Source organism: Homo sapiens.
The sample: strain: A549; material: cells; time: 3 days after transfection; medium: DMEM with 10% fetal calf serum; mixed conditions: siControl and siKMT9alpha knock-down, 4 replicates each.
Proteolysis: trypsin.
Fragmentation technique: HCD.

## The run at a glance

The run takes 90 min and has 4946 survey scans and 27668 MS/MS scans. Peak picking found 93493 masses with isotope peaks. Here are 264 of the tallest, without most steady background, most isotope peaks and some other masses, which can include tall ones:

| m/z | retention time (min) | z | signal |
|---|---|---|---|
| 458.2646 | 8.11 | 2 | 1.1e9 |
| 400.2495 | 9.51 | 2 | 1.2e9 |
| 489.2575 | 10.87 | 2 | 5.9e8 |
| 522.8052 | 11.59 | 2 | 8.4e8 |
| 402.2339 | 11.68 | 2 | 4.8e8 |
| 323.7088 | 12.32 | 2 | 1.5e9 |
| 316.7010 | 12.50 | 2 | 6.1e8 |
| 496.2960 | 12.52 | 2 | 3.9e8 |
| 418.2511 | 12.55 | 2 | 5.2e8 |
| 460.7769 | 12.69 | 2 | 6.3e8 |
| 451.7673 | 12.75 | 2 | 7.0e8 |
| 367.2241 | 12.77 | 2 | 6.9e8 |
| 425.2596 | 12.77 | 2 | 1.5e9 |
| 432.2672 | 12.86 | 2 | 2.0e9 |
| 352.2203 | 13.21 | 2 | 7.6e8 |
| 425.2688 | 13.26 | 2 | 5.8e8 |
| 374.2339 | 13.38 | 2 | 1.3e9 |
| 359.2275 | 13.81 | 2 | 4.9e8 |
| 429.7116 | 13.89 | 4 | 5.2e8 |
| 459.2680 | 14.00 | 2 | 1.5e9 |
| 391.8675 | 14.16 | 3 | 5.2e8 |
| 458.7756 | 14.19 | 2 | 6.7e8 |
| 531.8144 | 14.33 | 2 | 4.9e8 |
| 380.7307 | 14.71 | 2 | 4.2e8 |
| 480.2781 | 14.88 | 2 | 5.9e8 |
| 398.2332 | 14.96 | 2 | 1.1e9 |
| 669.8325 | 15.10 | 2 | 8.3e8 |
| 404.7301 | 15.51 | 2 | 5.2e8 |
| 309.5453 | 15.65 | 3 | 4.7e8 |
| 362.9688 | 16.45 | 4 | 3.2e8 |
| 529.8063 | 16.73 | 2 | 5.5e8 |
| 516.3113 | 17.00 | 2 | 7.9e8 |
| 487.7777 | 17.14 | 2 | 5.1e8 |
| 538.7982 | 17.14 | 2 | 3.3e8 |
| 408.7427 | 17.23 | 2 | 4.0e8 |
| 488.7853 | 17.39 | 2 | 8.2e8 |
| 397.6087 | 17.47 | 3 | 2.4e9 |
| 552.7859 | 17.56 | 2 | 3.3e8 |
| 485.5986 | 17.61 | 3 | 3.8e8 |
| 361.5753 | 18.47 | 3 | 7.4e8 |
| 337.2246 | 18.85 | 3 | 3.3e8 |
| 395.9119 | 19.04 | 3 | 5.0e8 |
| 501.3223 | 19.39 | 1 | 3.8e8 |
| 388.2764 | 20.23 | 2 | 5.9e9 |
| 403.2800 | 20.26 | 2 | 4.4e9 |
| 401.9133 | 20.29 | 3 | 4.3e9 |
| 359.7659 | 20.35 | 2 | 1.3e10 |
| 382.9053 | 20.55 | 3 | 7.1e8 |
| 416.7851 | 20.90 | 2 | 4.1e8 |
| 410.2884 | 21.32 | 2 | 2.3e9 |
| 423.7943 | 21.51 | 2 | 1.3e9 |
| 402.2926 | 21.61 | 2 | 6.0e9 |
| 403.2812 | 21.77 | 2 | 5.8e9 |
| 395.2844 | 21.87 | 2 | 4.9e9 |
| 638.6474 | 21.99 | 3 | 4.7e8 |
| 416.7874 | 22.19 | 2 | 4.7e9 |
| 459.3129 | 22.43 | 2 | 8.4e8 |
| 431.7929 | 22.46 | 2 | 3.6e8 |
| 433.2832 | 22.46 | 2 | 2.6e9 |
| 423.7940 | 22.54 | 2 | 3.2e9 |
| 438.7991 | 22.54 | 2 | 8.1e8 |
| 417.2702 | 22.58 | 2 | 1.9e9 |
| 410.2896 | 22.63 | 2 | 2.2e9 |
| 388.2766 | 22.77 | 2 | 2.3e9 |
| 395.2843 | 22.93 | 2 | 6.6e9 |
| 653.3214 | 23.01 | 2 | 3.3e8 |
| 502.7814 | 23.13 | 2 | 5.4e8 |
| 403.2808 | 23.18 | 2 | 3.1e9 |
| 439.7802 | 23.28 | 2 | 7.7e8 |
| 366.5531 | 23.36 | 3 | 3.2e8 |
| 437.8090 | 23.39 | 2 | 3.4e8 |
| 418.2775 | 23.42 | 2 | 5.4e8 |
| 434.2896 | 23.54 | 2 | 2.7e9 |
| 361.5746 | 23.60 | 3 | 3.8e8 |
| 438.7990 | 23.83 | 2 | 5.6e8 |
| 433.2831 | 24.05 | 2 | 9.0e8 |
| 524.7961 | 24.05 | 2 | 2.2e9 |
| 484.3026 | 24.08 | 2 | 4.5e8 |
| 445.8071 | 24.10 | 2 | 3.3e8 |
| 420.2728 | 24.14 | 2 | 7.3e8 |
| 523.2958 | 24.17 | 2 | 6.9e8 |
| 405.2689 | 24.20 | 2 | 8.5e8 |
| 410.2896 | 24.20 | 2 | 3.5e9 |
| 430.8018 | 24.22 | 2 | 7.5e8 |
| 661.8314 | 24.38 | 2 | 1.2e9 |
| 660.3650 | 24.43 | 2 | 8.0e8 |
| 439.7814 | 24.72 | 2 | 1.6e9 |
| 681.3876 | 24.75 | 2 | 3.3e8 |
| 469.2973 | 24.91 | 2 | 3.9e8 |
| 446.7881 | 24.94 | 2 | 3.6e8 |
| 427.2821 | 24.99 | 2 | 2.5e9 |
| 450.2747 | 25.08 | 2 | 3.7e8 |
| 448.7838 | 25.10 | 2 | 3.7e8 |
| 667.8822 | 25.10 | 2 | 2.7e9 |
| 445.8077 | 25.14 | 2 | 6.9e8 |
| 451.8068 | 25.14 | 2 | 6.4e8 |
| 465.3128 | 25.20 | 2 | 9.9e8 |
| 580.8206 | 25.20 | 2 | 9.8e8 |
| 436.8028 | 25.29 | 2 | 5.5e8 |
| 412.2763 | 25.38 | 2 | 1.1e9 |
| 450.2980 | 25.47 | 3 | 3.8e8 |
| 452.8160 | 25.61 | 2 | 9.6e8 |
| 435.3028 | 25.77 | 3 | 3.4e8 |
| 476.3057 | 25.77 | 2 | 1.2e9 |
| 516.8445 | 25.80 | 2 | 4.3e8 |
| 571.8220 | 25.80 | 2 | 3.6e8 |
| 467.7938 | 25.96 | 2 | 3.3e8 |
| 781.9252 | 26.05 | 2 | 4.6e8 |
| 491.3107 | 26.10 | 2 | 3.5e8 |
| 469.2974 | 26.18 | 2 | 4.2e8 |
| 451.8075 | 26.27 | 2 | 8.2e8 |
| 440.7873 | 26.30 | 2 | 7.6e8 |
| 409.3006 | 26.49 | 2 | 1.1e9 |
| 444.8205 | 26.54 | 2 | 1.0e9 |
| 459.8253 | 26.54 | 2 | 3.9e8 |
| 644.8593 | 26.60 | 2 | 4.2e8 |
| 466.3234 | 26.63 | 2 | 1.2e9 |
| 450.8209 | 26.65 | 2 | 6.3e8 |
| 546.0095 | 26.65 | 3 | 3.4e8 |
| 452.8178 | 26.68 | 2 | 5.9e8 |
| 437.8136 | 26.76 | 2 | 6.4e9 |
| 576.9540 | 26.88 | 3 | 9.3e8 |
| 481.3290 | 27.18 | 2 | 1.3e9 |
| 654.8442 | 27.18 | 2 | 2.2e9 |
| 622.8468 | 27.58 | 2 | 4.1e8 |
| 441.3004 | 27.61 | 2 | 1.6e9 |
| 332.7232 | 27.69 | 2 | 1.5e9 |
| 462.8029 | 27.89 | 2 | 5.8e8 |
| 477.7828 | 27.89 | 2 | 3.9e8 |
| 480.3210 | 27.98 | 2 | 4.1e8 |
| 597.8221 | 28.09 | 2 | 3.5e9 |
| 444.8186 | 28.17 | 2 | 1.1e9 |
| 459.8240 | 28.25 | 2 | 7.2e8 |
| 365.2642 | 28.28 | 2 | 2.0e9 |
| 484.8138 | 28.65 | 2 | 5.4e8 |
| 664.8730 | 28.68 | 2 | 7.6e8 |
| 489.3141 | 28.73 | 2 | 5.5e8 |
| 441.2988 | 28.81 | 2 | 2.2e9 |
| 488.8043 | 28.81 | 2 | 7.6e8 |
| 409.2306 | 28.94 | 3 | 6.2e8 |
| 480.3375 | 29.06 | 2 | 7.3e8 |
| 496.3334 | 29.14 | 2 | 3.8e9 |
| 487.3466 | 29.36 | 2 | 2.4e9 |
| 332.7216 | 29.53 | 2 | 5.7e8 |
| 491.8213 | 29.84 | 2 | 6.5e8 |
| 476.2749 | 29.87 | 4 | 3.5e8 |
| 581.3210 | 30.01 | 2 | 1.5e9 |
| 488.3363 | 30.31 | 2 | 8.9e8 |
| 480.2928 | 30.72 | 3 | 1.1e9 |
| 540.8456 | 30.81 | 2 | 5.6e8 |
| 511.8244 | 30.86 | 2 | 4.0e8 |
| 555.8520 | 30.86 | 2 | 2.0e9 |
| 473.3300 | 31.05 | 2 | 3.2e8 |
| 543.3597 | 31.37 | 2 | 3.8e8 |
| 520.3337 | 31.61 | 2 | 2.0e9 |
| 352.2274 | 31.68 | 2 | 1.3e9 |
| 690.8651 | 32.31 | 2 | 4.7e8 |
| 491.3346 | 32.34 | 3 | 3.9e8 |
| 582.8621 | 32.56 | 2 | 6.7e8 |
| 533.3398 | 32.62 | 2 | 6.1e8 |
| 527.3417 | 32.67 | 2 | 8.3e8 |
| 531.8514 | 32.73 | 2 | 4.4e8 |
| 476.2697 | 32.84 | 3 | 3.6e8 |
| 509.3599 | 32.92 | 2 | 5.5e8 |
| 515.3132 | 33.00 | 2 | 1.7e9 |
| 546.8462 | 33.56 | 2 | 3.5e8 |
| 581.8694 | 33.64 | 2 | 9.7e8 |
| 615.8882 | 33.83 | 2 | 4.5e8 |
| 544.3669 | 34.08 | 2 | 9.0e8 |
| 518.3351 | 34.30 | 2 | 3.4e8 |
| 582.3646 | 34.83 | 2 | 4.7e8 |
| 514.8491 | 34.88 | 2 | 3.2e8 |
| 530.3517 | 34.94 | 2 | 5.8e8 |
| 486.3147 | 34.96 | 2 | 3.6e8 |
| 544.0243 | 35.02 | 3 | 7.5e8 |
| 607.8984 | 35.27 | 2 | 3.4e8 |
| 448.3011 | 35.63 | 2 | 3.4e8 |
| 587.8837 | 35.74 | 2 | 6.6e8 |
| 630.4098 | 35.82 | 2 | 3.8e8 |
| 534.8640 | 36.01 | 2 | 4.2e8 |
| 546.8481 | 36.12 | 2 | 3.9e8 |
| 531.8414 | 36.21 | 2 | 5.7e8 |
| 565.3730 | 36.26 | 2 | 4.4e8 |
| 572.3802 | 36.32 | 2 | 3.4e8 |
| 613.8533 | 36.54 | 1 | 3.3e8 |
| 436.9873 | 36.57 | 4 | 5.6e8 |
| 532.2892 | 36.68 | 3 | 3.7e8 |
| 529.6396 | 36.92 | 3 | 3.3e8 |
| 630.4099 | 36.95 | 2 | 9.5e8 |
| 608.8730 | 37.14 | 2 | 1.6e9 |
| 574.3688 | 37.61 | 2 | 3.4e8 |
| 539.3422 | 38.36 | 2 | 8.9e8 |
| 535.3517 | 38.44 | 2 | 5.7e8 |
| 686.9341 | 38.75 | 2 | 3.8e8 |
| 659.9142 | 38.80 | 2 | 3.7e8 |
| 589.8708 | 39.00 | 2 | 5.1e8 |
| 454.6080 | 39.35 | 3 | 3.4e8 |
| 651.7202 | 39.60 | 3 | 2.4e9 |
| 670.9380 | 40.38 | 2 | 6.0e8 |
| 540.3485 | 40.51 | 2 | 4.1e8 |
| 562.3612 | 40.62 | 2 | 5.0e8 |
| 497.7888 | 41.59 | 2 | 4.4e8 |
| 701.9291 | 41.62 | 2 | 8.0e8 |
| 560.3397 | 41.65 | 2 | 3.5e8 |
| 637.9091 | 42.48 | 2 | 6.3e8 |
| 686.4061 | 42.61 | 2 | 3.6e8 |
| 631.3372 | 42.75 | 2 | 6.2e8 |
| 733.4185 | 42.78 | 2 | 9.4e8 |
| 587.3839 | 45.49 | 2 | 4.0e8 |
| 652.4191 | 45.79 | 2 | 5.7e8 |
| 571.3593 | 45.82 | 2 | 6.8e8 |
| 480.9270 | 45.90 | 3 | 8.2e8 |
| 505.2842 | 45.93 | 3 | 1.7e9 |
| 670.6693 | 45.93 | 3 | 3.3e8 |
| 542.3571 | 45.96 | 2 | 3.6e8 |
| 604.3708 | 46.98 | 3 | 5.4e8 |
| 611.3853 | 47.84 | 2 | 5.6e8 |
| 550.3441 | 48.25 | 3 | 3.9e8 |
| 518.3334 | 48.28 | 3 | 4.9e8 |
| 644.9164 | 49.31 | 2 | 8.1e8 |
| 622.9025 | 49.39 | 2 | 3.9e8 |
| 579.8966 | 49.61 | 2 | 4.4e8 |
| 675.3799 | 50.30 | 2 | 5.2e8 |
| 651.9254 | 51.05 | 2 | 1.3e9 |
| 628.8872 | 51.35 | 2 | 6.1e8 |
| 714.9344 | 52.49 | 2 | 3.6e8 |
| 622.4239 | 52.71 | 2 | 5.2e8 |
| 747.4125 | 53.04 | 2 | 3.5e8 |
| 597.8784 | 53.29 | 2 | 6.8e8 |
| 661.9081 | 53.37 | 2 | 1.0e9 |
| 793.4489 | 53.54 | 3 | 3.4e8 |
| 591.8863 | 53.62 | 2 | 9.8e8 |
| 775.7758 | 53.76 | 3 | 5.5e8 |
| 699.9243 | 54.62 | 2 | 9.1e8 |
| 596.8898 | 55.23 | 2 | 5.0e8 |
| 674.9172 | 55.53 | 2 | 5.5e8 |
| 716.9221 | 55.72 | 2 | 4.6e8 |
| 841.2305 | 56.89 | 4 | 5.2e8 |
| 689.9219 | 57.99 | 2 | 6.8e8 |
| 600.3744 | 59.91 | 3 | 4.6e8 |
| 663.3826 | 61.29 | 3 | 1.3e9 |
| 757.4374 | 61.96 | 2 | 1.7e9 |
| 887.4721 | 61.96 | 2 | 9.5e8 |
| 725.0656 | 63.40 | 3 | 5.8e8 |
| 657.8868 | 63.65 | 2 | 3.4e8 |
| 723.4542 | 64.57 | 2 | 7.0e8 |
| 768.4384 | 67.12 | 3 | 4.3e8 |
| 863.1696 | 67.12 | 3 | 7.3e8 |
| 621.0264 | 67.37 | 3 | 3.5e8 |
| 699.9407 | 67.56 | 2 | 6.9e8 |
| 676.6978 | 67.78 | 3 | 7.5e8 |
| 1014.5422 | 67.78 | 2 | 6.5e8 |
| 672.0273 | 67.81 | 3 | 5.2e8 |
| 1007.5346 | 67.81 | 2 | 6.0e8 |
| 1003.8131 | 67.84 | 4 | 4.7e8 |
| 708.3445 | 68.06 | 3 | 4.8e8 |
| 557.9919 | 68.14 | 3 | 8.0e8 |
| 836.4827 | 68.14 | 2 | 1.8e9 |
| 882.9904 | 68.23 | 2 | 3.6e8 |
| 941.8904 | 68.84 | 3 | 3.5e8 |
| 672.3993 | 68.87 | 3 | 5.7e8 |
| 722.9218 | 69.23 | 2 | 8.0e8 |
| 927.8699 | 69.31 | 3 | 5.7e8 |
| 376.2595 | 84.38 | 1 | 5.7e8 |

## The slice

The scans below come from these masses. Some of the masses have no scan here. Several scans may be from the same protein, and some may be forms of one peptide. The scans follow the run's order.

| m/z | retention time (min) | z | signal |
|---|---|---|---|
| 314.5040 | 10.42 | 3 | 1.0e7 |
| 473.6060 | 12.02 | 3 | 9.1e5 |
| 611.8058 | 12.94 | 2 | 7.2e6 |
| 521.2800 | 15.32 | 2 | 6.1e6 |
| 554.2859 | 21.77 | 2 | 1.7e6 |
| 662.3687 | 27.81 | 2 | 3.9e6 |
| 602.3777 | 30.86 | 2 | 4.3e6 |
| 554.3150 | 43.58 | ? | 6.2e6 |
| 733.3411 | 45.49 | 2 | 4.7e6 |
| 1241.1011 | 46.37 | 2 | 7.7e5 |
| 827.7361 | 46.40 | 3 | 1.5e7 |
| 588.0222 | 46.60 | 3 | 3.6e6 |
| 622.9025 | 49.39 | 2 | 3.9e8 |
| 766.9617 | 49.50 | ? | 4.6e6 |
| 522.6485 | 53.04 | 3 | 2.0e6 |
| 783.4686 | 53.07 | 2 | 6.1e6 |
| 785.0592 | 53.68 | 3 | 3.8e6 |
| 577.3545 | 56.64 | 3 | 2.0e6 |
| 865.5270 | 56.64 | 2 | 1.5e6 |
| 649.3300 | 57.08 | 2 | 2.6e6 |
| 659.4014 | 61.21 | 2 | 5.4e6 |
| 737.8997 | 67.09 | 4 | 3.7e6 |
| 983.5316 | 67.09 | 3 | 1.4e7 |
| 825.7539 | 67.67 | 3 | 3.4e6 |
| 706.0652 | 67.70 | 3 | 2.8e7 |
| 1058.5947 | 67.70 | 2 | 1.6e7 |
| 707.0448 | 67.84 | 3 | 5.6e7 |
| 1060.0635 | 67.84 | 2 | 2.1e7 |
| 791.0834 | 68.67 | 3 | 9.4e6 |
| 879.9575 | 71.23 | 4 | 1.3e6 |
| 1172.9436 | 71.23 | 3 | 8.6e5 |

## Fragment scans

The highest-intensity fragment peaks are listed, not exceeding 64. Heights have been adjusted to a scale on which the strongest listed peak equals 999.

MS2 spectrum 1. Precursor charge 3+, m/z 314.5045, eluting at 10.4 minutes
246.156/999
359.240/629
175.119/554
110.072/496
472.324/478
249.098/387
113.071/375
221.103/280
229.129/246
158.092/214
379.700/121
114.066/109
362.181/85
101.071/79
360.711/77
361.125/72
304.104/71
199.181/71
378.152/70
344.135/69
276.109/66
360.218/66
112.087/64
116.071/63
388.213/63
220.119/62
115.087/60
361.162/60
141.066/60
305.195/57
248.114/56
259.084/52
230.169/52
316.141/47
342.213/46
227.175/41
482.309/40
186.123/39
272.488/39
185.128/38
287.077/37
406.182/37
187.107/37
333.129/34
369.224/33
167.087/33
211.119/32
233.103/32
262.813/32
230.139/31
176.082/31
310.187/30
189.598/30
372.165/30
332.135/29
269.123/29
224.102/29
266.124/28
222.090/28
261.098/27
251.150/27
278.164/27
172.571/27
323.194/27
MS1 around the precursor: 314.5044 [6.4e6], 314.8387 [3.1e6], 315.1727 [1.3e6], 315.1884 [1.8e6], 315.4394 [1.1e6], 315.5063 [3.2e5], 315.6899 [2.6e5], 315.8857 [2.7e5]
Proposed peptides: not identified

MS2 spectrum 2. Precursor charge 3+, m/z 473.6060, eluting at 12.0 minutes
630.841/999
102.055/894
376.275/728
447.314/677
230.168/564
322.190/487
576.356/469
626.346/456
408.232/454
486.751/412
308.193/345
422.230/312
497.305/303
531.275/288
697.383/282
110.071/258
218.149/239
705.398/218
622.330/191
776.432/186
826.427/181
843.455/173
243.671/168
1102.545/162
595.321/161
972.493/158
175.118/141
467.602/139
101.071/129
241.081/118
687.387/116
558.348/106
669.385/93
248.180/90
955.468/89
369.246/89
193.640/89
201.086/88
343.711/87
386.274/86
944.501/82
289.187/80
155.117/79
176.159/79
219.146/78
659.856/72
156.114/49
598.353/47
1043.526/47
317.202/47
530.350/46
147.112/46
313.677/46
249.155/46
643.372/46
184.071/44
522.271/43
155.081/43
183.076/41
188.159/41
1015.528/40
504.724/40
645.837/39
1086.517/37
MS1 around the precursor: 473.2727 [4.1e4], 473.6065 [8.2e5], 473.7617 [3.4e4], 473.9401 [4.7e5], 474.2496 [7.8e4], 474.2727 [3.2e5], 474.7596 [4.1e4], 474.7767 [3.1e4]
Proposed peptides:
  (tmt)-RQEAEEAK(tmt) (99%)
Source protein: Moesin (MSN, P26038)
Fragment annotation:
  101.071 imm(Q)
  102.055 imm(E)
  183.076 internal-EA-18
  193.640 b(1)^2
  201.086 internal-EA
  230.168 cleaved tag
  249.155 b(2)-17^2
  313.677 b(3)-17^2
  322.190 b(3)^2
  376.275 y(1)
  386.274 b(1)
  422.230 b(5)^2
  447.314 y(2)
  467.602 prec-18^3
  486.751 b(6)^2
  497.305 b(2)-17
  522.271 b(7)^2
  558.348 y(3)-18
  576.356 y(3)
  626.346 b(3)-17
  643.372 b(3)
  687.387 y(4)-18
  697.383 b(4)-17
  705.398 y(4)
  776.432 y(5)
  826.427 b(5)-17
  843.455 b(5)
  944.501 a(6)
  955.468 b(6)-17
  972.493 b(6)
  1015.528 y(7)-18
  1043.526 b(7)

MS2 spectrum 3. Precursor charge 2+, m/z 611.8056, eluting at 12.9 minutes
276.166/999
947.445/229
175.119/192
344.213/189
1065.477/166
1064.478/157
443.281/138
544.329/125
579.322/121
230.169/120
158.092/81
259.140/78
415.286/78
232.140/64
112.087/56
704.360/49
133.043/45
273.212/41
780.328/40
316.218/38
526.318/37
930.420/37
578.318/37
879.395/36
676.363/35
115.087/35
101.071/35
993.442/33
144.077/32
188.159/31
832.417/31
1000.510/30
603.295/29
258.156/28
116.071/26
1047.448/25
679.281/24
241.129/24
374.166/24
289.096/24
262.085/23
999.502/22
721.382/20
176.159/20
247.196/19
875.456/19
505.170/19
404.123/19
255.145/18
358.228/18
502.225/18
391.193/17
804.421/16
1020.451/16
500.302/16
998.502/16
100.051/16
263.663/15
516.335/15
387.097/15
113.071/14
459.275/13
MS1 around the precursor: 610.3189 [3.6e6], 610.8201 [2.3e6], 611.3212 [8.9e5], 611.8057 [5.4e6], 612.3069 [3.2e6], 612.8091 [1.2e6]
Proposed peptides:
  (tmt)-NVTC(cam)QDTR (99%)
Source protein: Vacuolar ATPase assembly protein VMA12 (VMA12, Q8N511)
Fragment annotation:
  101.071 imm(Q)
  112.087 imm(R-17)
  133.043 imm(C(cam))
  158.092 y(1)-17
  175.119 y(1)
  230.169 cleaved tag
  258.156 y(2)-18
  259.140 y(2)-17
  262.085 internal-TC(cam)
  276.166 y(2)
  289.096 internal-C(cam)Q
  316.218 a(1)
  344.213 b(1)
  374.166 y(3)-17
  391.193 y(3)
  404.123 internal-C(cam)QD
  415.286 a(2)
  443.281 b(2)
  502.225 y(4)-17
  505.170 internal-TC(cam)QD
  516.335 a(3)
  526.318 b(3)-18
  544.329 b(3)
  603.295 prec-17^2
  676.363 a(4)
  679.281 y(5)
  704.360 b(4)
  780.328 y(6)
  804.421 a(5)
  832.417 b(5)
  879.395 y(7)
  930.420 b(6)-17
  947.445 b(6)

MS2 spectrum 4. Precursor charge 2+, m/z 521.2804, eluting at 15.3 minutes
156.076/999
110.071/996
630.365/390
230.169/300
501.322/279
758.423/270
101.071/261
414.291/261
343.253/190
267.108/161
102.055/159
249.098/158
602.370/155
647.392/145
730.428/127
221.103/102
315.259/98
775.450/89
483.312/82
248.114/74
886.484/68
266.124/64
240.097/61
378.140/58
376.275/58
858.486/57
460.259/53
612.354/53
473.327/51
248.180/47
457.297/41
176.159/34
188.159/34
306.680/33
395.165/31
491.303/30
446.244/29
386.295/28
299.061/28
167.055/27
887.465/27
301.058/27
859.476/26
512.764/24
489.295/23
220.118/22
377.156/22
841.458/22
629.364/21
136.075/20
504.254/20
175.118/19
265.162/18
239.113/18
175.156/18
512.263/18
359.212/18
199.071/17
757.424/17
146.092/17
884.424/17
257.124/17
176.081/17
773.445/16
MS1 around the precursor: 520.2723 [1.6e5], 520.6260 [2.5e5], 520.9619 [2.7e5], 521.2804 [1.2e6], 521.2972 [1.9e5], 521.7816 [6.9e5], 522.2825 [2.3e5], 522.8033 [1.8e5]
Proposed peptides:
  (tmt)-LASEQQH (98%)
Source protein: Protein sel-1 homolog 1 (SEL1L, Q9UBV2)
Fragment annotation:
  101.071 imm(Q)
  102.055 imm(E)
  110.071 imm(H)
  156.076 y(1)
  230.169 cleaved tag
  257.124 internal-QQ
  266.124 y(2)-18
  267.108 y(2)-17
  315.259 a(1)
  343.253 b(1)
  386.295 a(2)
  395.165 y(3)-17
  414.291 b(2)
  473.327 a(3)
  483.312 b(3)-18
  501.322 b(3)
  512.764 prec-17^2
  602.370 a(4)
  612.354 b(4)-18
  630.365 b(4)
  730.428 a(5)
  758.423 b(5)
  858.486 a(6)
  886.484 b(6)

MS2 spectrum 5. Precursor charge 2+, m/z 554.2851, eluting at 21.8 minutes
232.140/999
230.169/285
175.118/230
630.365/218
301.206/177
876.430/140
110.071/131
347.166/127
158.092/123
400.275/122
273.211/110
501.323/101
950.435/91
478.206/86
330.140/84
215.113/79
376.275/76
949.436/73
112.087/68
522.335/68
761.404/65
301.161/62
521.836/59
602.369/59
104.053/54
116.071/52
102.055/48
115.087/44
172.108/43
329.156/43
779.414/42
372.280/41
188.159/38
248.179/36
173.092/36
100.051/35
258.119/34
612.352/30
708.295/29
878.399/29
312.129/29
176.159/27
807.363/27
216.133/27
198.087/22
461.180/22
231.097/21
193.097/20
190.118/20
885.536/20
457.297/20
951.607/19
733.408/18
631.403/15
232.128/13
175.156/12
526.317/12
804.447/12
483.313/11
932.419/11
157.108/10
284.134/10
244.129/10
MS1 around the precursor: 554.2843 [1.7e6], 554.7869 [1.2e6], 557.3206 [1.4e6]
Proposed peptides: no confident match

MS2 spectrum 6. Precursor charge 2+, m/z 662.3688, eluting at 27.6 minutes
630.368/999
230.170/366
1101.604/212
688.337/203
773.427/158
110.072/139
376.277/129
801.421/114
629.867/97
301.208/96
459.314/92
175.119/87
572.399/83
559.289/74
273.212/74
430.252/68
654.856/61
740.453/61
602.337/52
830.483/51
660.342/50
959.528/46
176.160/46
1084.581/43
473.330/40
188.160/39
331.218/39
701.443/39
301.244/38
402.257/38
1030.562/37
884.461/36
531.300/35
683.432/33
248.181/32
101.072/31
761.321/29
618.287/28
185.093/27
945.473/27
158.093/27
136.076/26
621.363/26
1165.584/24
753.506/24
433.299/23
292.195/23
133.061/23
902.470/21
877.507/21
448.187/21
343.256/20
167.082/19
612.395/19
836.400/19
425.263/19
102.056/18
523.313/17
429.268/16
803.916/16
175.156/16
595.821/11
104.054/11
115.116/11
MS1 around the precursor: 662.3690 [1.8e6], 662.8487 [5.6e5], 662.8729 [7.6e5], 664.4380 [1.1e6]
Proposed peptides:
  (tmt)-AEEEIM(ox)K(tmt) (80%)
  anything else (20%)
Source protein: Insulin-like growth factor 2 mRNA-binding protein 3 (IGF2BP3, O00425), if the peptide is right
Fragment annotation:
  102.056 imm(E)
  104.054 imm(M)
  230.170 cleaved tag
  273.212 a(1)
  301.208 b(1)
  376.277 y(1)
  402.257 a(2)
  430.252 b(2)
  459.314 y(2)-64
  523.313 y(2)
  531.300 a(3)
  559.289 b(3)
  572.399 y(3)-64
  630.368 prec-64^2
  660.342 a(4)
  688.337 b(4)
  701.443 y(4)-64
  773.427 a(5)
  801.421 b(5)
  830.483 y(5)-64
  884.461 b(6)-64
  959.528 y(6)-64

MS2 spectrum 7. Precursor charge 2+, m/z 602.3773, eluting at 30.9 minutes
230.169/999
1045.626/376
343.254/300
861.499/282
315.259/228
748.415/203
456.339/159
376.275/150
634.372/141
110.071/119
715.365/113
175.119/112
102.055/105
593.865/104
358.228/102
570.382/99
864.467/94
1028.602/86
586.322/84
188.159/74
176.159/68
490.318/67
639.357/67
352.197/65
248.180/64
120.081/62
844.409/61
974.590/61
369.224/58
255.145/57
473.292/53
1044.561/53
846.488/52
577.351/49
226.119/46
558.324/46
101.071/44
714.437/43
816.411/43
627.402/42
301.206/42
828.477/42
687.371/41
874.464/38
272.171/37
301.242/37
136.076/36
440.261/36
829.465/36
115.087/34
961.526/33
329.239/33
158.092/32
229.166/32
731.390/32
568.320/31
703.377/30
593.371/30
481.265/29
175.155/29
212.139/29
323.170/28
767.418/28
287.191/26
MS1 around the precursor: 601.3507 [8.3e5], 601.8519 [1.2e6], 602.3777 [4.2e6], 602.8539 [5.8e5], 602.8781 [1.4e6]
Proposed peptides:
  (tmt)-ILNGSNK(tmt) (99%)
Source protein: Protein sel-1 homolog 1 (SEL1L, Q9UBV2)
Fragment annotation:
  230.169 cleaved tag
  315.259 a(1)
  343.254 b(1)
  376.275 y(1)
  456.339 b(2)
  473.292 y(2)-17
  490.318 y(2)
  570.382 b(3)
  577.351 y(3)
  593.371 prec-18^2
  593.865 prec-17^2
  627.402 b(4)
  634.372 y(4)
  714.437 b(5)
  731.390 y(5)-17
  748.415 y(5)
  828.477 b(6)
  861.499 y(6)

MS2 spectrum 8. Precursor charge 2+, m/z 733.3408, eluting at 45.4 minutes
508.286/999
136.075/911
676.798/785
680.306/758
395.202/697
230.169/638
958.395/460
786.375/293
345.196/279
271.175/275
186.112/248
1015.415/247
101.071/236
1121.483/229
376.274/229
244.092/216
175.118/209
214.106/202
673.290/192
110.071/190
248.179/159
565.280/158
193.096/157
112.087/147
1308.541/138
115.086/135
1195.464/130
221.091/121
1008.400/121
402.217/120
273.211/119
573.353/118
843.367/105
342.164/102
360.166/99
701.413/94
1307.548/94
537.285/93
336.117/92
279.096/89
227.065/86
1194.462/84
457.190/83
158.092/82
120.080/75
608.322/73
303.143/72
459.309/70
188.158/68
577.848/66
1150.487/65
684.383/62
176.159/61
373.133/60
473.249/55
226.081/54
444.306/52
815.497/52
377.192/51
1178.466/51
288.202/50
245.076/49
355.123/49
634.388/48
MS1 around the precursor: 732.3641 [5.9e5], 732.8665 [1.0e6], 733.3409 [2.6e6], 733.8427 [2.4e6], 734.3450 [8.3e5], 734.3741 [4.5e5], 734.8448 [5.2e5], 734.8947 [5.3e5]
Proposed peptides:
  (tmt)-DGYDYDGYRL (99%)
Source protein: Serine/arginine-rich splicing factor 1 (SRSF1, Q07955)
Fragment annotation:
  112.087 imm(R-17)
  136.075 imm(Y)
  193.096 internal-GY-28
  221.091 internal-GY
  230.169 cleaved tag
  271.175 y(2)-17
  279.096 internal-YD
  288.202 y(2)
  336.117 internal-GYD
  345.196 b(1)
  377.192 internal-GYR
  402.217 b(2)
  508.286 y(4)
  537.285 a(3)
  565.280 b(3)
  680.306 b(4)
  786.375 y(6)
  843.367 b(5)
  958.395 b(6)
  1015.415 b(7)
  1121.483 y(9)

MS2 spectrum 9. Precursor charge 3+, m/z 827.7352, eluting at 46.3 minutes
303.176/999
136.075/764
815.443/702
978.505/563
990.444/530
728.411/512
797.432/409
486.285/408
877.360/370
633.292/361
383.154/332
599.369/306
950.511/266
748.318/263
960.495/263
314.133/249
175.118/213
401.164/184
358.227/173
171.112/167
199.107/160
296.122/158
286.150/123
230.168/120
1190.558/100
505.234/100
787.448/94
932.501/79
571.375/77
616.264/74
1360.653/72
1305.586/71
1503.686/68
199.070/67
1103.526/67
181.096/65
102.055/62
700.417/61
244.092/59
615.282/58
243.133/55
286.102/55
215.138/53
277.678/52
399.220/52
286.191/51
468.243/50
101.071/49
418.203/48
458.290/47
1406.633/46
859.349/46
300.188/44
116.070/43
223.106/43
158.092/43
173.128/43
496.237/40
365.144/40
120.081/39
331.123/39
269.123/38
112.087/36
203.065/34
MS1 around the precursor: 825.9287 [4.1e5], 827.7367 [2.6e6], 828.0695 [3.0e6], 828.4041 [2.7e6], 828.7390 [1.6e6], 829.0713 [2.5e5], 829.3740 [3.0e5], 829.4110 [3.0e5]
Proposed peptides:
  (tmt)-QQIESYPTDSILEDQSDQR (99%)
Source protein: SWI/SNF-related matrix-associated actin-dependent regulator of chromatin subfamily B member 1 (SMARCB1, Q12824)
Fragment annotation:
  101.071 imm(Q)
  102.055 imm(E)
  112.087 imm(R-17)
  136.075 imm(Y)
  158.092 y(1)-17
  171.112 internal-PT-28
  175.118 y(1)
  181.096 internal-PT-18
  199.107 internal-PT
  203.065 internal-DS
  215.138 internal-IE-28
  230.168 cleaved tag
  243.133 internal-IE
  244.092 internal-DQ
  286.150 y(2)-17
  296.122 internal-PTD-18
  303.176 y(2)
  314.133 internal-PTD
  331.123 internal-DQS
  358.227 b(1)
  401.164 internal-PTDS
  418.203 y(3)
  458.290 a(2)
  486.285 b(2)
  505.234 y(4)
  571.375 a(3)
  599.369 b(3)
  615.282 y(5)-18
  616.264 y(5)-17
  633.292 y(5)
  700.417 a(4)
  728.411 b(4)
  748.318 y(6)
  787.448 a(5)
  797.432 b(5)-18
  815.443 b(5)
  859.349 y(7)-18
  877.360 y(7)
  950.511 a(6)
  960.495 b(6)-18
  978.505 b(6)
  990.444 y(8)
  1103.526 y(9)
  1190.558 y(10)
  1305.586 y(11)
  1360.653 b(10)-18
  1406.633 y(12)
  1503.686 y(13)

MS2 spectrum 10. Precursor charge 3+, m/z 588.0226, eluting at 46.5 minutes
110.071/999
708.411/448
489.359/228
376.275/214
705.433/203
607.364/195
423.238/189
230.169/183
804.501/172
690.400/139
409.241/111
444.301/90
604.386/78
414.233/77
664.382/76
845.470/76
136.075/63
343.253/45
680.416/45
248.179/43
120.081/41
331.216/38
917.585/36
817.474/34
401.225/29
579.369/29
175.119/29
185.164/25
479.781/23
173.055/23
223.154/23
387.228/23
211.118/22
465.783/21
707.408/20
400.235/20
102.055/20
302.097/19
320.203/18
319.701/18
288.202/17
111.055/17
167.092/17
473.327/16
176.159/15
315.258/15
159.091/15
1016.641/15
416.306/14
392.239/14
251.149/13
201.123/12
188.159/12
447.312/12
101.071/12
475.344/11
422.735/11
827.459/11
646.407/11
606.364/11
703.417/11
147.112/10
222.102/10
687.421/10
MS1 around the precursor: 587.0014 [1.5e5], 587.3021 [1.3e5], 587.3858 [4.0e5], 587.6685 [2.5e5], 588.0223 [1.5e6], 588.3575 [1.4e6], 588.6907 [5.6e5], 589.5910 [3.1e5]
Proposed peptides:
  (tmt)-TLYTHIVTDIK(tmt) (99%)
Source protein: Protein SDA1 homolog (SDAD1, Q9NVU7)
Fragment annotation:
  110.071 imm(H)
  136.075 imm(Y)
  201.123 internal-VT
  223.154 internal-HI-28
  230.169 cleaved tag
  251.149 internal-HI
  331.216 b(1)
  376.275 y(1)
  414.233 b(5)-18^2
  416.306 a(2)
  423.238 b(5)^2
  444.301 b(2)
  479.781 b(6)^2
  489.359 y(2)
  579.369 a(3)
  604.386 y(3)
  607.364 b(3)
  680.416 a(4)
  687.421 y(4)-18
  690.400 b(4)-18
  705.433 y(4)
  708.411 b(4)
  804.501 y(5)
  817.474 a(5)
  827.459 b(5)-18
  845.470 b(5)
  917.585 y(6)

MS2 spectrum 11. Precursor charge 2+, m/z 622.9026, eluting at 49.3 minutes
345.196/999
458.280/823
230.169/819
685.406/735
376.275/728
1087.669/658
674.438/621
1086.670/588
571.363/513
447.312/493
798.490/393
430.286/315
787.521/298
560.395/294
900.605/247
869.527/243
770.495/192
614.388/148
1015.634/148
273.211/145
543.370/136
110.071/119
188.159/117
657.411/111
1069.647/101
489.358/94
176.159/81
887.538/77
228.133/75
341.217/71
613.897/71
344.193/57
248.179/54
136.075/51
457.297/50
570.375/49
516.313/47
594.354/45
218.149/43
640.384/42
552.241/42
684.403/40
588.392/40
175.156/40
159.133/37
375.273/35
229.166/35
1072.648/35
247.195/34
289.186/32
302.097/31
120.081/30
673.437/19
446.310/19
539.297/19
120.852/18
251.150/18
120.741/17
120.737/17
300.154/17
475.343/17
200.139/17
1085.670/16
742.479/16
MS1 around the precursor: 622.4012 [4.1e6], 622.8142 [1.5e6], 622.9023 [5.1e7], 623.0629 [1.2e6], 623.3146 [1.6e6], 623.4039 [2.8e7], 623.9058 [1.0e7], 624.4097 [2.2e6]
Proposed peptides:
  (tmt)-DLINLAK(tmt) (99%)
Source protein: rRNA 2'-O-methyltransferase fibrillarin (FBL, P22087)
Fragment annotation:
  200.139 internal-IN-28
  228.133 internal-IN
  230.169 cleaved tag
  341.217 internal-LIN
  345.196 b(1)
  376.275 y(1)
  430.286 a(2)
  447.312 y(2)
  458.280 b(2)
  543.370 a(3)
  560.395 y(3)
  571.363 b(3)
  613.897 prec-18^2
  614.388 prec-17^2
  657.411 y(4)-17
  674.438 y(4)
  685.406 b(4)
  770.495 y(5)-17
  787.521 y(5)
  798.490 b(5)
  869.527 b(6)
  900.605 y(6)

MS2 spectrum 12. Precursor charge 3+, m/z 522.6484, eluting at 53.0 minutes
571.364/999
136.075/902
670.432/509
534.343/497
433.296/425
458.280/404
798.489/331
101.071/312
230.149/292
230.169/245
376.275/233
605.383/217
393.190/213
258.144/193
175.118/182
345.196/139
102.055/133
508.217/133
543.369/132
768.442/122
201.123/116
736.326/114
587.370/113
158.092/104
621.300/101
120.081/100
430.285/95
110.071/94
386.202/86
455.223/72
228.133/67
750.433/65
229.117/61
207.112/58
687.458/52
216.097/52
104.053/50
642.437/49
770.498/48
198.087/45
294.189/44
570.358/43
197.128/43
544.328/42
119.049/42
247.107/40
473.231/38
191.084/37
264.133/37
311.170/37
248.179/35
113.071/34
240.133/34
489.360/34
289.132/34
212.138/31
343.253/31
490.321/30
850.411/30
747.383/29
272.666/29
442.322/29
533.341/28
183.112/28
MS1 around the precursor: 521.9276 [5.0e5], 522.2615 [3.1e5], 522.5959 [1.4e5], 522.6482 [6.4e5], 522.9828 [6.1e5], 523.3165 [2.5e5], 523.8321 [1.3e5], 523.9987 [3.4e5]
Proposed peptides:
  (tmt)-DLLVQYATGK(tmt) (99%)
Source protein: Protein SDA1 homolog (SDAD1, Q9NVU7)
Fragment annotation:
  101.071 imm(Q)
  136.075 imm(Y)
  228.133 internal-VQ
  230.169 cleaved tag
  294.189 y(4)-18^2
  345.196 b(1)
  376.275 y(1)
  430.285 a(2)
  433.296 y(2)
  458.280 b(2)
  534.343 y(3)
  543.369 a(3)
  571.364 b(3)
  587.370 y(4)-18
  605.383 y(4)
  642.437 a(4)
  670.432 b(4)
  750.433 y(5)-18
  768.442 y(5)
  770.498 a(5)
  798.489 b(5)

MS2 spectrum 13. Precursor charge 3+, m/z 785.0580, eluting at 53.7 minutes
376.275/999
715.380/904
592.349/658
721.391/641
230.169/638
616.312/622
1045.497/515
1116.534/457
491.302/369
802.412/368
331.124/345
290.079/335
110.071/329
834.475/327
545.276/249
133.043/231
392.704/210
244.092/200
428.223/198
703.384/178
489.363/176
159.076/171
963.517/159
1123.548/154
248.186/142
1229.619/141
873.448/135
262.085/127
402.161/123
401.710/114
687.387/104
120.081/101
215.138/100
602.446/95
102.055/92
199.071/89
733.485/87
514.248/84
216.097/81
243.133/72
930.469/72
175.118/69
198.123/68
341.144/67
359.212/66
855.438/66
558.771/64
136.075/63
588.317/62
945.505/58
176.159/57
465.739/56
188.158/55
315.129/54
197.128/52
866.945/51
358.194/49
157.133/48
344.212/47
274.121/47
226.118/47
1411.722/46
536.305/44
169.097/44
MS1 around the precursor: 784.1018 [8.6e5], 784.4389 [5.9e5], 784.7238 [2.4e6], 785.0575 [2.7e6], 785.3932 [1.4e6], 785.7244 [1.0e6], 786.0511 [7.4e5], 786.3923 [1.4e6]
Proposed peptides:
  (tmt)-EGEAVSAGDALC(cam)EIETDK(tmt) picked at isotope +1 (99%)
Source protein: Pyruvate dehydrogenase protein X component, mitochondrial (PDHX, O00330)
Fragment annotation:
  102.055 imm(E)
  133.043 imm(C(cam))
  159.076 internal-SA
  215.138 internal-EI-28
  216.097 internal-SAG
  230.169 cleaved tag
  243.133 internal-EI
  244.092 internal-AGD
  262.085 internal-C(cam)E-28
  274.121 internal-LC(cam)
  290.079 internal-C(cam)E
  315.129 internal-AGDA
  331.124 internal-SAGD
  359.212 b(1)
  376.275 y(1)
  491.302 y(2)
  545.276 b(3)
  588.317 a(4)
  592.349 y(3)
  616.312 b(4)
  687.387 a(5)
  703.384 y(4)-18
  715.380 b(5)
  721.391 y(4)
  802.412 b(6)
  834.475 y(5)
  855.438 b(7)-18
  873.448 b(7)
  930.469 b(8)
  945.505 y(6)-18
  963.517 y(6)
  1045.497 b(9)
  1116.534 b(10)
  1123.548 y(7)
  1229.619 b(11)

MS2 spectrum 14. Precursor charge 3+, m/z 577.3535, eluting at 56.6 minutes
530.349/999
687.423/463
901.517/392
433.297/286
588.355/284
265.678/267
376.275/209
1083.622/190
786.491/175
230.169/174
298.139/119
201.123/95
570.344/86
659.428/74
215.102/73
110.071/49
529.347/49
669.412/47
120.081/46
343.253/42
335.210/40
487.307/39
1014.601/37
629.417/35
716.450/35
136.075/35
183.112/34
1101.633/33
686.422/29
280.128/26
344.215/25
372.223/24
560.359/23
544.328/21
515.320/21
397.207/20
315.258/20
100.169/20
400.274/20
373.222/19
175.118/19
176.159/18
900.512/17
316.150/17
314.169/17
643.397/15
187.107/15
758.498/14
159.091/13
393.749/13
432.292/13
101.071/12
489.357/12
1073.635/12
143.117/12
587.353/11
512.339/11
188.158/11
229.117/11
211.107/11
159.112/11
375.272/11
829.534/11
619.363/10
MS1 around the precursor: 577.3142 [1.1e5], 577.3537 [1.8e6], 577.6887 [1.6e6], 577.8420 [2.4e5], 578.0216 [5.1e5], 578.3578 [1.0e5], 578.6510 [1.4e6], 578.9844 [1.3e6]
Proposed peptides:
  (tmt)-LGSTVVDLSVPGK(tmt) (99%)
Source protein: Threonylcarbamoyl-AMP synthase (YRDC, Q86U90)
Fragment annotation:
  159.112 internal-SV-28
  183.112 internal-TV-18
  187.107 internal-SV
  201.123 internal-TV
  215.102 internal-VD
  229.117 internal-DL
  230.169 cleaved tag
  265.678 y(3)^2
  298.139 internal-DLS-18
  314.169 internal-VVD
  315.258 a(1)
  316.150 internal-DLS
  343.253 b(1)
  376.275 y(1)
  400.274 b(2)
  433.297 y(2)
  487.307 b(3)
  512.339 y(3)-18
  530.349 y(3)
  560.359 a(4)
  570.344 b(4)-18
  588.355 b(4)
  629.417 y(4)
  659.428 a(5)
  669.412 b(5)-18
  687.423 b(5)
  716.450 y(5)
  758.498 a(6)
  786.491 b(6)
  829.534 y(6)
  901.517 b(7)
  1014.601 b(8)
  1073.635 a(9)
  1083.622 b(9)-18
  1101.633 b(9)

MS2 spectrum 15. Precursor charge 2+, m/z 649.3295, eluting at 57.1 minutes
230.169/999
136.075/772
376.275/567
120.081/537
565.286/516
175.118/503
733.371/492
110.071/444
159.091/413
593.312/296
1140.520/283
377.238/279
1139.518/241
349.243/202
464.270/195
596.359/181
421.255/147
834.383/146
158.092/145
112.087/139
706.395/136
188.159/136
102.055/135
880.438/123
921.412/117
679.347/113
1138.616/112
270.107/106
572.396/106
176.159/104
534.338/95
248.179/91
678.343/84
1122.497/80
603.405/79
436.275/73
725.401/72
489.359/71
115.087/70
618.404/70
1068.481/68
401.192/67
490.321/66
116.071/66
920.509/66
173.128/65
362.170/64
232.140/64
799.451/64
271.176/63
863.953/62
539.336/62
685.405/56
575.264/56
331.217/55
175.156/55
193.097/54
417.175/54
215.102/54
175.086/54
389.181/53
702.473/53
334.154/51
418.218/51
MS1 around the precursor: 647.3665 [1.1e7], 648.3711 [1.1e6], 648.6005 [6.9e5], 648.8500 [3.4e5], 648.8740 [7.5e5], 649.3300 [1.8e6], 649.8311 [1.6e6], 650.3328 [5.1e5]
Proposed peptides:
  (tmt)-FSPGDFWGR (99%)
Source protein: Ribosomal protein S6 kinase beta-1 (RPS6KB1, P23443)
Fragment annotation:
  112.087 imm(R-17)
  120.081 imm(F)
  158.092 y(1)-17
  159.091 imm(W)
  175.118 y(1)
  230.169 cleaved tag
  232.140 y(2)
  270.107 internal-PGD
  349.243 a(1)
  377.238 b(1)
  401.192 y(3)-17
  417.175 internal-PGDF
  418.218 y(3)
  436.275 a(2)
  464.270 b(2)
  565.286 y(4)
  733.371 b(5)
  834.383 y(7)
  880.438 b(6)
  921.412 y(8)

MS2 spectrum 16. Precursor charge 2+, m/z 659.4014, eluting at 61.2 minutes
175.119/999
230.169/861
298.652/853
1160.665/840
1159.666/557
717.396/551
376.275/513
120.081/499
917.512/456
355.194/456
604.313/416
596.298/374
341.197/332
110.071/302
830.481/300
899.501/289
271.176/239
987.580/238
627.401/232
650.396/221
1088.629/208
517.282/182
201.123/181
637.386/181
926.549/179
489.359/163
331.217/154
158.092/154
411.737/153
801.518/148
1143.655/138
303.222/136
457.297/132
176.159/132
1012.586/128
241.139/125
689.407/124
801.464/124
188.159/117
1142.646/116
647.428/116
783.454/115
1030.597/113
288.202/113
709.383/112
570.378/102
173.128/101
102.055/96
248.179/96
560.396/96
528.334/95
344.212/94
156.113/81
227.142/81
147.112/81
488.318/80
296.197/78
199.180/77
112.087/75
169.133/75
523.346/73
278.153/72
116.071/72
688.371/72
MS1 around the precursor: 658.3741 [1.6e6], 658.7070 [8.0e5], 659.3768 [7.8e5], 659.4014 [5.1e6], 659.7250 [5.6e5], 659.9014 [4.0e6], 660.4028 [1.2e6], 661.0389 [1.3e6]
Proposed peptides:
  (tmt)-TGESILSLLR (99%)
Source protein: Dol-P-Man:Man(5)GlcNAc(2)-PP-Dol alpha-1,3-mannosyltransferase (ALG3, Q92685)
Fragment annotation:
  102.055 imm(E)
  112.087 imm(R-17)
  158.092 y(1)-17
  175.119 y(1)
  230.169 cleaved tag
  271.176 y(2)-17
  288.202 y(2)
  303.222 a(1)
  331.217 b(1)
  488.318 y(4)
  517.282 b(3)
  604.313 b(4)
  650.396 prec-18^2
  717.396 b(5)
  801.518 y(7)
  830.481 b(6)
  899.501 b(7)-18
  917.512 b(7)
  987.580 y(9)
  1012.586 b(8)-18
  1030.597 b(8)
Apparently also in the isolation window: (tmt)-NIIGSSPVADFSAIK(tmt), charge 3, m/z 659.72; its peaks: y(1) 376.275, b(2) 457.297, y(2) 489.359, y(3) 560.396, b(3) 570.378, b(4) 627.401, y(4) 647.428, b(6) 801.464

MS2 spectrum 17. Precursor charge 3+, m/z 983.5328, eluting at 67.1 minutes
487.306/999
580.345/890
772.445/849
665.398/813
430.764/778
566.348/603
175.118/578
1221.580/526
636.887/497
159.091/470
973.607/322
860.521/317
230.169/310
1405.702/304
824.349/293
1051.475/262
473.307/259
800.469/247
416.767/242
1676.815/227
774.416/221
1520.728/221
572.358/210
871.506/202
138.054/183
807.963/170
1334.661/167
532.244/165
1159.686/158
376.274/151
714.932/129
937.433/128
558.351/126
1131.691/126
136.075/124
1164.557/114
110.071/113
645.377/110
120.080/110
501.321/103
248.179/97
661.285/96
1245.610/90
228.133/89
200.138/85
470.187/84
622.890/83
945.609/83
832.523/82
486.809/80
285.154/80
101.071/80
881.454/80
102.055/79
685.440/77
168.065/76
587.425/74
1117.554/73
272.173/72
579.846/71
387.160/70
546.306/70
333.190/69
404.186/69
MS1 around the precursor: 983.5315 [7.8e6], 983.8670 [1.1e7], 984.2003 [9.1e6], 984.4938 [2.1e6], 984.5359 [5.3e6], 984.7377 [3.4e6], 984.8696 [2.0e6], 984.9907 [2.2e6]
Proposed peptides:
  (tmt)-K(tmt)GSELWLGVDALGLNIYEQNDR (99%)
Source protein: Moesin (MSN, P26038)
Fragment annotation:
  101.071 imm(Q)
  102.055 imm(E)
  136.075 imm(Y)
  159.091 imm(W)
  175.118 y(1)
  200.138 internal-LN-28
  228.133 internal-LN
  230.169 cleaved tag
  285.154 internal-GLN
  387.160 y(3)-17
  404.186 y(3)
  430.764 b(4)^2
  487.306 b(5)^2
  532.244 y(4)
  580.345 b(6)^2
  587.425 b(1)
  636.887 b(7)^2
  661.285 y(5)
  665.398 b(8)^2
  714.932 b(9)^2
  772.445 b(10)^2
  807.963 b(11)^2
  824.349 y(6)
  832.523 a(4)
  860.521 b(4)
  937.433 y(7)
  945.609 a(5)
  973.607 b(5)
  1051.475 y(8)
  1131.691 a(6)
  1159.686 b(6)
  1164.557 y(9)
  1221.580 y(10)
  1334.661 y(11)
  1405.702 y(12)
  1520.728 y(13)
  1676.815 y(15)

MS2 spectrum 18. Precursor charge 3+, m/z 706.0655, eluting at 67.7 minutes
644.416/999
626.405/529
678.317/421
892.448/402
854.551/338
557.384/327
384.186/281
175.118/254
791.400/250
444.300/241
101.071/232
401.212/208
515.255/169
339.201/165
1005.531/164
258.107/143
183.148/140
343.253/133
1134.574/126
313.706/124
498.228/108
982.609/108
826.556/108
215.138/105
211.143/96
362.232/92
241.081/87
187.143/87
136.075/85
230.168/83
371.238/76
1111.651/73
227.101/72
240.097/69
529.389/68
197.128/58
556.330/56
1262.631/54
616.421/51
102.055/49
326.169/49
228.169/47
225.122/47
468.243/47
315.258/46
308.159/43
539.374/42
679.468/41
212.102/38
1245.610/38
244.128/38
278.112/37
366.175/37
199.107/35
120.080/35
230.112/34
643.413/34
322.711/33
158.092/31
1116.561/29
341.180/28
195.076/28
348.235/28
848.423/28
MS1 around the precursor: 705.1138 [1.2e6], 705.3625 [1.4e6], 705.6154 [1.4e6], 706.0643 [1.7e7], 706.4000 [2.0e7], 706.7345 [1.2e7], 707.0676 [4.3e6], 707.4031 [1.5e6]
Proposed peptides:
  (tmt)-ITISPLQELTLYNPER (99%)
Source protein: Insulin-like growth factor 2 mRNA-binding protein 3 (IGF2BP3, O00425)
Fragment annotation:
  101.071 imm(Q)
  102.055 imm(E)
  136.075 imm(Y)
  158.092 y(1)-17
  175.118 y(1)
  183.148 internal-PL-28
  187.143 internal-TI-28
  197.128 internal-TI-18
  199.107 internal-PE-28
  211.143 internal-PL
  212.102 internal-NP
  215.138 internal-TI
  227.101 internal-PE
  230.112 internal-QE-28
  230.168 cleaved tag
  240.097 internal-QE-18
  258.107 internal-QE
  278.112 internal-YN
  315.258 a(1)
  339.201 internal-PLQ
  343.253 b(1)
  384.186 y(3)-17
  401.212 y(3)
  444.300 b(2)
  468.243 internal-PLQE
  498.228 y(4)-17
  515.255 y(4)
  529.389 a(3)
  539.374 b(3)-18
  557.384 b(3)
  616.421 a(4)
  626.405 b(4)-18
  644.416 b(4)
  678.317 y(5)
  791.400 y(6)
  826.556 a(6)
  854.551 b(6)
  892.448 y(7)
  982.609 b(7)
  1005.531 y(8)
  1111.651 b(8)
  1116.561 y(9)-18
  1134.574 y(9)
  1245.610 y(10)-17
  1262.631 y(10)

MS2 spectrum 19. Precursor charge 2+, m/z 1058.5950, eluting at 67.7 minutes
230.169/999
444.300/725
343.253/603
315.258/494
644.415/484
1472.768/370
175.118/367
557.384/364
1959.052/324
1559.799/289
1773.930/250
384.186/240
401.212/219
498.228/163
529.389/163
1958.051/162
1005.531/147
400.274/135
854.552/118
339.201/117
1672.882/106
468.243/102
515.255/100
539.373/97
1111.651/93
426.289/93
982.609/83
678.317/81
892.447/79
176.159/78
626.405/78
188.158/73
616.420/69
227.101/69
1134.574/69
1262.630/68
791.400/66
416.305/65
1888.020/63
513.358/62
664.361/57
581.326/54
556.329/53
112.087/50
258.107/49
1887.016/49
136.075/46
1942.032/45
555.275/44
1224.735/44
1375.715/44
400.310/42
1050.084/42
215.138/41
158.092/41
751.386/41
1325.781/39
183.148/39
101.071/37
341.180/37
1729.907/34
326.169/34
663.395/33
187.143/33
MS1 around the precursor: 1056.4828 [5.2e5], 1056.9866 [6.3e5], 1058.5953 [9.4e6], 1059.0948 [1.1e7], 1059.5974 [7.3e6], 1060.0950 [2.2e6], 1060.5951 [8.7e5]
Same neutral mass as scan 18, at another charge and at about the same time. The peaks in common include scan 18's y(3), y(4), y(5), y(6), y(7), y(8), y(9) and y(10).
Proposed peptides:
  (tmt)-ITISPLQELTLYNPER (99%)
Source protein: Insulin-like growth factor 2 mRNA-binding protein 3 (IGF2BP3, O00425)
Fragment annotation:
  101.071 imm(Q)
  112.087 imm(R-17)
  136.075 imm(Y)
  158.092 y(1)-17
  175.118 y(1)
  187.143 internal-TI-28
  215.138 internal-TI
  227.101 internal-PE
  230.169 cleaved tag
  258.107 internal-QE
  315.258 a(1)
  339.201 internal-PLQ
  343.253 b(1)
  384.186 y(3)-17
  401.212 y(3)
  416.305 a(2)
  426.289 b(2)-18
  444.300 b(2)
  468.243 internal-PLQE
  498.228 y(4)-17
  515.255 y(4)
  529.389 a(3)
  539.373 b(3)-18
  557.384 b(3)
  581.326 internal-PLQEL
  616.420 a(4)
  626.405 b(4)-18
  644.415 b(4)
  678.317 y(5)
  791.400 y(6)
  854.552 b(6)
  892.447 y(7)
  982.609 b(7)
  1005.531 y(8)
  1050.084 prec-17^2
  1111.651 b(8)
  1134.574 y(9)
  1224.735 b(9)
  1262.630 y(10)
  1325.781 b(10)
  1375.715 y(11)
  1472.768 y(12)
  1559.799 y(13)
  1672.882 y(14)
  1773.930 y(15)

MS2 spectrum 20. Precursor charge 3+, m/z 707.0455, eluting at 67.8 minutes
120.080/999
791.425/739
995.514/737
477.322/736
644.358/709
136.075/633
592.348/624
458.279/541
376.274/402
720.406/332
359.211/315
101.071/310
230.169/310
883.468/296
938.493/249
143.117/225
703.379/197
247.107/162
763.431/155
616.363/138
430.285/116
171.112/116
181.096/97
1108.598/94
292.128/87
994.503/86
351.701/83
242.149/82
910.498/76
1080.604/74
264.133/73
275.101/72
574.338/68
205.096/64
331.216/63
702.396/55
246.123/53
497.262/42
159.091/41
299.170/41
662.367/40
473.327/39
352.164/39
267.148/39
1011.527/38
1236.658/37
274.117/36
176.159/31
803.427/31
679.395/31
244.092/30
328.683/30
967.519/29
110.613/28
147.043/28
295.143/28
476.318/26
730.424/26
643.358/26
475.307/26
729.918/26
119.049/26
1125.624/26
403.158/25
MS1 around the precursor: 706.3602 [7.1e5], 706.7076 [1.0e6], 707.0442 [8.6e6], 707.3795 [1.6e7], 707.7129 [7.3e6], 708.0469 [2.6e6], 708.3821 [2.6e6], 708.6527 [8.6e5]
Proposed peptides:
  (tmt)-EVWFFGLQYQDTK(tmt) (99%)
Source protein: Moesin (MSN, P26038)
Fragment annotation:
  101.071 imm(Q)
  120.080 imm(F)
  136.075 imm(Y)
  143.117 internal-GL-28
  159.091 imm(W)
  171.112 internal-GL
  205.096 internal-FG
  230.169 cleaved tag
  242.149 internal-LQ
  244.092 internal-QD
  264.133 internal-QY-28
  267.148 internal-FF-28
  292.128 internal-QY
  295.143 internal-FF
  299.170 internal-GLQ
  331.216 a(1)
  351.701 y(4)-18^2
  352.164 internal-FFG
  359.211 b(1)
  376.274 y(1)
  430.285 a(2)
  458.279 b(2)
  477.322 y(2)
  497.262 y(6)-18^2
  574.338 y(3)-18
  592.348 y(3)
  616.363 a(3)
  644.358 b(3)
  702.396 y(4)-18
  703.379 y(4)-17
  720.406 y(4)
  763.431 a(4)
  791.425 b(4)
  883.468 y(5)
  910.498 a(5)
  938.493 b(5)
  967.519 a(6)
  994.503 y(6)-17
  995.514 b(6)
  1011.527 y(6)
  1080.604 a(7)
  1108.598 b(7)
  1236.658 b(8)

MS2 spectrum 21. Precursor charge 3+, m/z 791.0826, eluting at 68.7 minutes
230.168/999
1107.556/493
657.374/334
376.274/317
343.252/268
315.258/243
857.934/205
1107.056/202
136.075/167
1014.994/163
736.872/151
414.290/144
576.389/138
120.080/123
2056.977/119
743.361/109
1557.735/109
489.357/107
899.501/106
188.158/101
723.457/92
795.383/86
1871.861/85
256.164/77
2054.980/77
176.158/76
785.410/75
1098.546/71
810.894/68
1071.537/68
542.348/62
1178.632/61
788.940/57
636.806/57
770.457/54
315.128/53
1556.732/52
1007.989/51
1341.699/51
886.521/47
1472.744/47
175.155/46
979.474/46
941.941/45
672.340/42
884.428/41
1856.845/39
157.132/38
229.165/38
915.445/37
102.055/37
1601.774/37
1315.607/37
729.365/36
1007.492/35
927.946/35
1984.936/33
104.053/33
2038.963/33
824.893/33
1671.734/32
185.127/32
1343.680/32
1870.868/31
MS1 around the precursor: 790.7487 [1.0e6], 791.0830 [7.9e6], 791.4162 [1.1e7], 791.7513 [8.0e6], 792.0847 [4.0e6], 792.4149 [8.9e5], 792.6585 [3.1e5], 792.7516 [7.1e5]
Proposed peptides: unassigned

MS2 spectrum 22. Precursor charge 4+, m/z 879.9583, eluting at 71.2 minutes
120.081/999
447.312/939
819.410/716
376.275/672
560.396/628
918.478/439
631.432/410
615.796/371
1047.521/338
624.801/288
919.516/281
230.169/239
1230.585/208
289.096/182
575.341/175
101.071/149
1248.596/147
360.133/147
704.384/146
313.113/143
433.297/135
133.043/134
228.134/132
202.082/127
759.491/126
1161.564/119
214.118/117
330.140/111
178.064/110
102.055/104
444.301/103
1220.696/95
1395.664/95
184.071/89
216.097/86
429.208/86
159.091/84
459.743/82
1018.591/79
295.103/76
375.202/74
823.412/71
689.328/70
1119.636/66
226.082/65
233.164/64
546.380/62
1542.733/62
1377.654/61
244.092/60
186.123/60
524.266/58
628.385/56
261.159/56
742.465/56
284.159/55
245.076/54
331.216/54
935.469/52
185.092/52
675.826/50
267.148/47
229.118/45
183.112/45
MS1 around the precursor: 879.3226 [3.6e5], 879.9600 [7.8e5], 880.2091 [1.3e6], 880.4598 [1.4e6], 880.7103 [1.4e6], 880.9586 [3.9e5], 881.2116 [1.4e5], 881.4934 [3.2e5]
Proposed peptides:
  (tmt)-TLMEDVENSFFLNVNSQVTTVC(cam)QALAK(tmt) (99%)
Source protein: Palmitoyl-protein thioesterase 1 (PPT1, P50897)
Fragment annotation:
  101.071 imm(Q)
  102.055 imm(E)
  120.081 imm(F)
  133.043 imm(C(cam))
  184.071 internal-NS-18
  186.123 internal-NV-28
  202.082 internal-NS
  214.118 internal-NV
  216.097 internal-SQ
  226.082 internal-EN-18
  228.134 internal-LN
  229.118 internal-VE
  230.169 cleaved tag
  233.164 internal-FL-28
  244.092 internal-EN
  245.076 internal-ED
  261.159 internal-FL
  289.096 internal-C(cam)Q
  330.140 internal-NSQ
  331.216 b(1)
  360.133 internal-C(cam)QA
  375.202 internal-FLN
  376.275 y(1)
  429.208 internal-VNSQ
  444.301 b(2)
  447.312 y(2)
  560.396 y(3)
  575.341 b(3)
  631.432 y(4)
  704.384 b(4)
  742.465 y(5)-17
  759.491 y(5)
  819.410 b(5)
  918.478 b(6)
  919.516 y(6)
  1018.591 y(7)
  1047.521 b(7)
  1119.636 y(8)
  1161.564 b(8)
  1230.585 b(9)-18
  1248.596 b(9)
  1377.654 b(10)-18
  1395.664 b(10)
  1542.733 b(11)

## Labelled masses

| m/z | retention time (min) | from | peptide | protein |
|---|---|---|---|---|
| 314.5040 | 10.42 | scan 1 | no label | - |
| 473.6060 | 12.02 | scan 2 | (tmt)-RQEAEEAK(tmt) | MSN |
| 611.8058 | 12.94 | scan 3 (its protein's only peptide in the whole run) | (tmt)-NVTC(cam)QDTR | VMA12 (rests on one peptide) |
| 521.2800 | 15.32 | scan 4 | (tmt)-LASEQQH | SEL1L |
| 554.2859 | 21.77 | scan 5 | no label | - |
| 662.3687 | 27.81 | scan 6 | (tmt)-AEEEIM(ox)K(tmt) (uncertain) | IGF2BP3, if the peptide is right |
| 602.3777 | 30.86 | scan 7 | (tmt)-ILNGSNK(tmt) | SEL1L |
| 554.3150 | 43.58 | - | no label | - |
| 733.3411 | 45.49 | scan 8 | (tmt)-DGYDYDGYRL | SRSF1 |
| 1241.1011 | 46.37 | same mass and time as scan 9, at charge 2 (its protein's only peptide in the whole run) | (tmt)-QQIESYPTDSILEDQSDQR | SMARCB1 (rests on one peptide) |
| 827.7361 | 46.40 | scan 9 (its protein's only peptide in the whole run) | (tmt)-QQIESYPTDSILEDQSDQR | SMARCB1 (rests on one peptide) |
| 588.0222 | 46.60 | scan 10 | (tmt)-TLYTHIVTDIK(tmt) | SDAD1 |
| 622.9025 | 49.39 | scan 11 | (tmt)-DLINLAK(tmt) | FBL |
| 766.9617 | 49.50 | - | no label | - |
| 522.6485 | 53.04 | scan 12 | (tmt)-DLLVQYATGK(tmt) | SDAD1 |
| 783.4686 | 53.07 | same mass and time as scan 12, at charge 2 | (tmt)-DLLVQYATGK(tmt) | SDAD1 |
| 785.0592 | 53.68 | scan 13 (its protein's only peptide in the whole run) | (tmt)-EGEAVSAGDALC(cam)EIETDK(tmt) picked at isotope +1 | PDHX (rests on one peptide) |
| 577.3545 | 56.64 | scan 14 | (tmt)-LGSTVVDLSVPGK(tmt) | YRDC |
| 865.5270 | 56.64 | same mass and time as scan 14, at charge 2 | (tmt)-LGSTVVDLSVPGK(tmt) | YRDC |
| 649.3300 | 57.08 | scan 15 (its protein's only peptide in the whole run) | (tmt)-FSPGDFWGR | RPS6KB1 (rests on one peptide) |
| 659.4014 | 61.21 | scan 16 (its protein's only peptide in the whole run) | (tmt)-TGESILSLLR | ALG3 (rests on one peptide) |
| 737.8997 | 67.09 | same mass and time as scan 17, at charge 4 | (tmt)-K(tmt)GSELWLGVDALGLNIYEQNDR | MSN |
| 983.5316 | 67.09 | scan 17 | (tmt)-K(tmt)GSELWLGVDALGLNIYEQNDR | MSN |
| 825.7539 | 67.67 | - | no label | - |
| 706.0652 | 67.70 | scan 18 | (tmt)-ITISPLQELTLYNPER | IGF2BP3 |
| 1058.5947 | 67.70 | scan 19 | (tmt)-ITISPLQELTLYNPER | IGF2BP3 |
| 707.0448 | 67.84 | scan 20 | (tmt)-EVWFFGLQYQDTK(tmt) | MSN |
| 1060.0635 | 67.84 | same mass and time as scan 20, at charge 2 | (tmt)-EVWFFGLQYQDTK(tmt) | MSN |
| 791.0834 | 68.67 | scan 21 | no label | - |
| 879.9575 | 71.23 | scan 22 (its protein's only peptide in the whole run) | (tmt)-TLMEDVENSFFLNVNSQVTTVC(cam)QALAK(tmt) | PPT1 (rests on one peptide) |
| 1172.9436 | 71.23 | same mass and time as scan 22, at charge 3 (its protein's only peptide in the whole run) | (tmt)-TLMEDVENSFFLNVNSQVTTVC(cam)QALAK(tmt) | PPT1 (rests on one peptide) |

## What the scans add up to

- Scans 2, 17 and 20: 3 peptides of Moesin (MSN, P26038). These scans cover residues 41-53, 212-233 and 393-400 of its 577 residues.
- Scans 4 and 7: 2 peptides of Protein sel-1 homolog 1 (SEL1L, Q9UBV2). These scans cover residues 193-199 and 656-662 of its 794 residues.
- Scans 10 and 12: 2 peptides of Protein SDA1 homolog (SDAD1, Q9NVU7). These scans cover residues 136-146 and 245-254 of its 687 residues.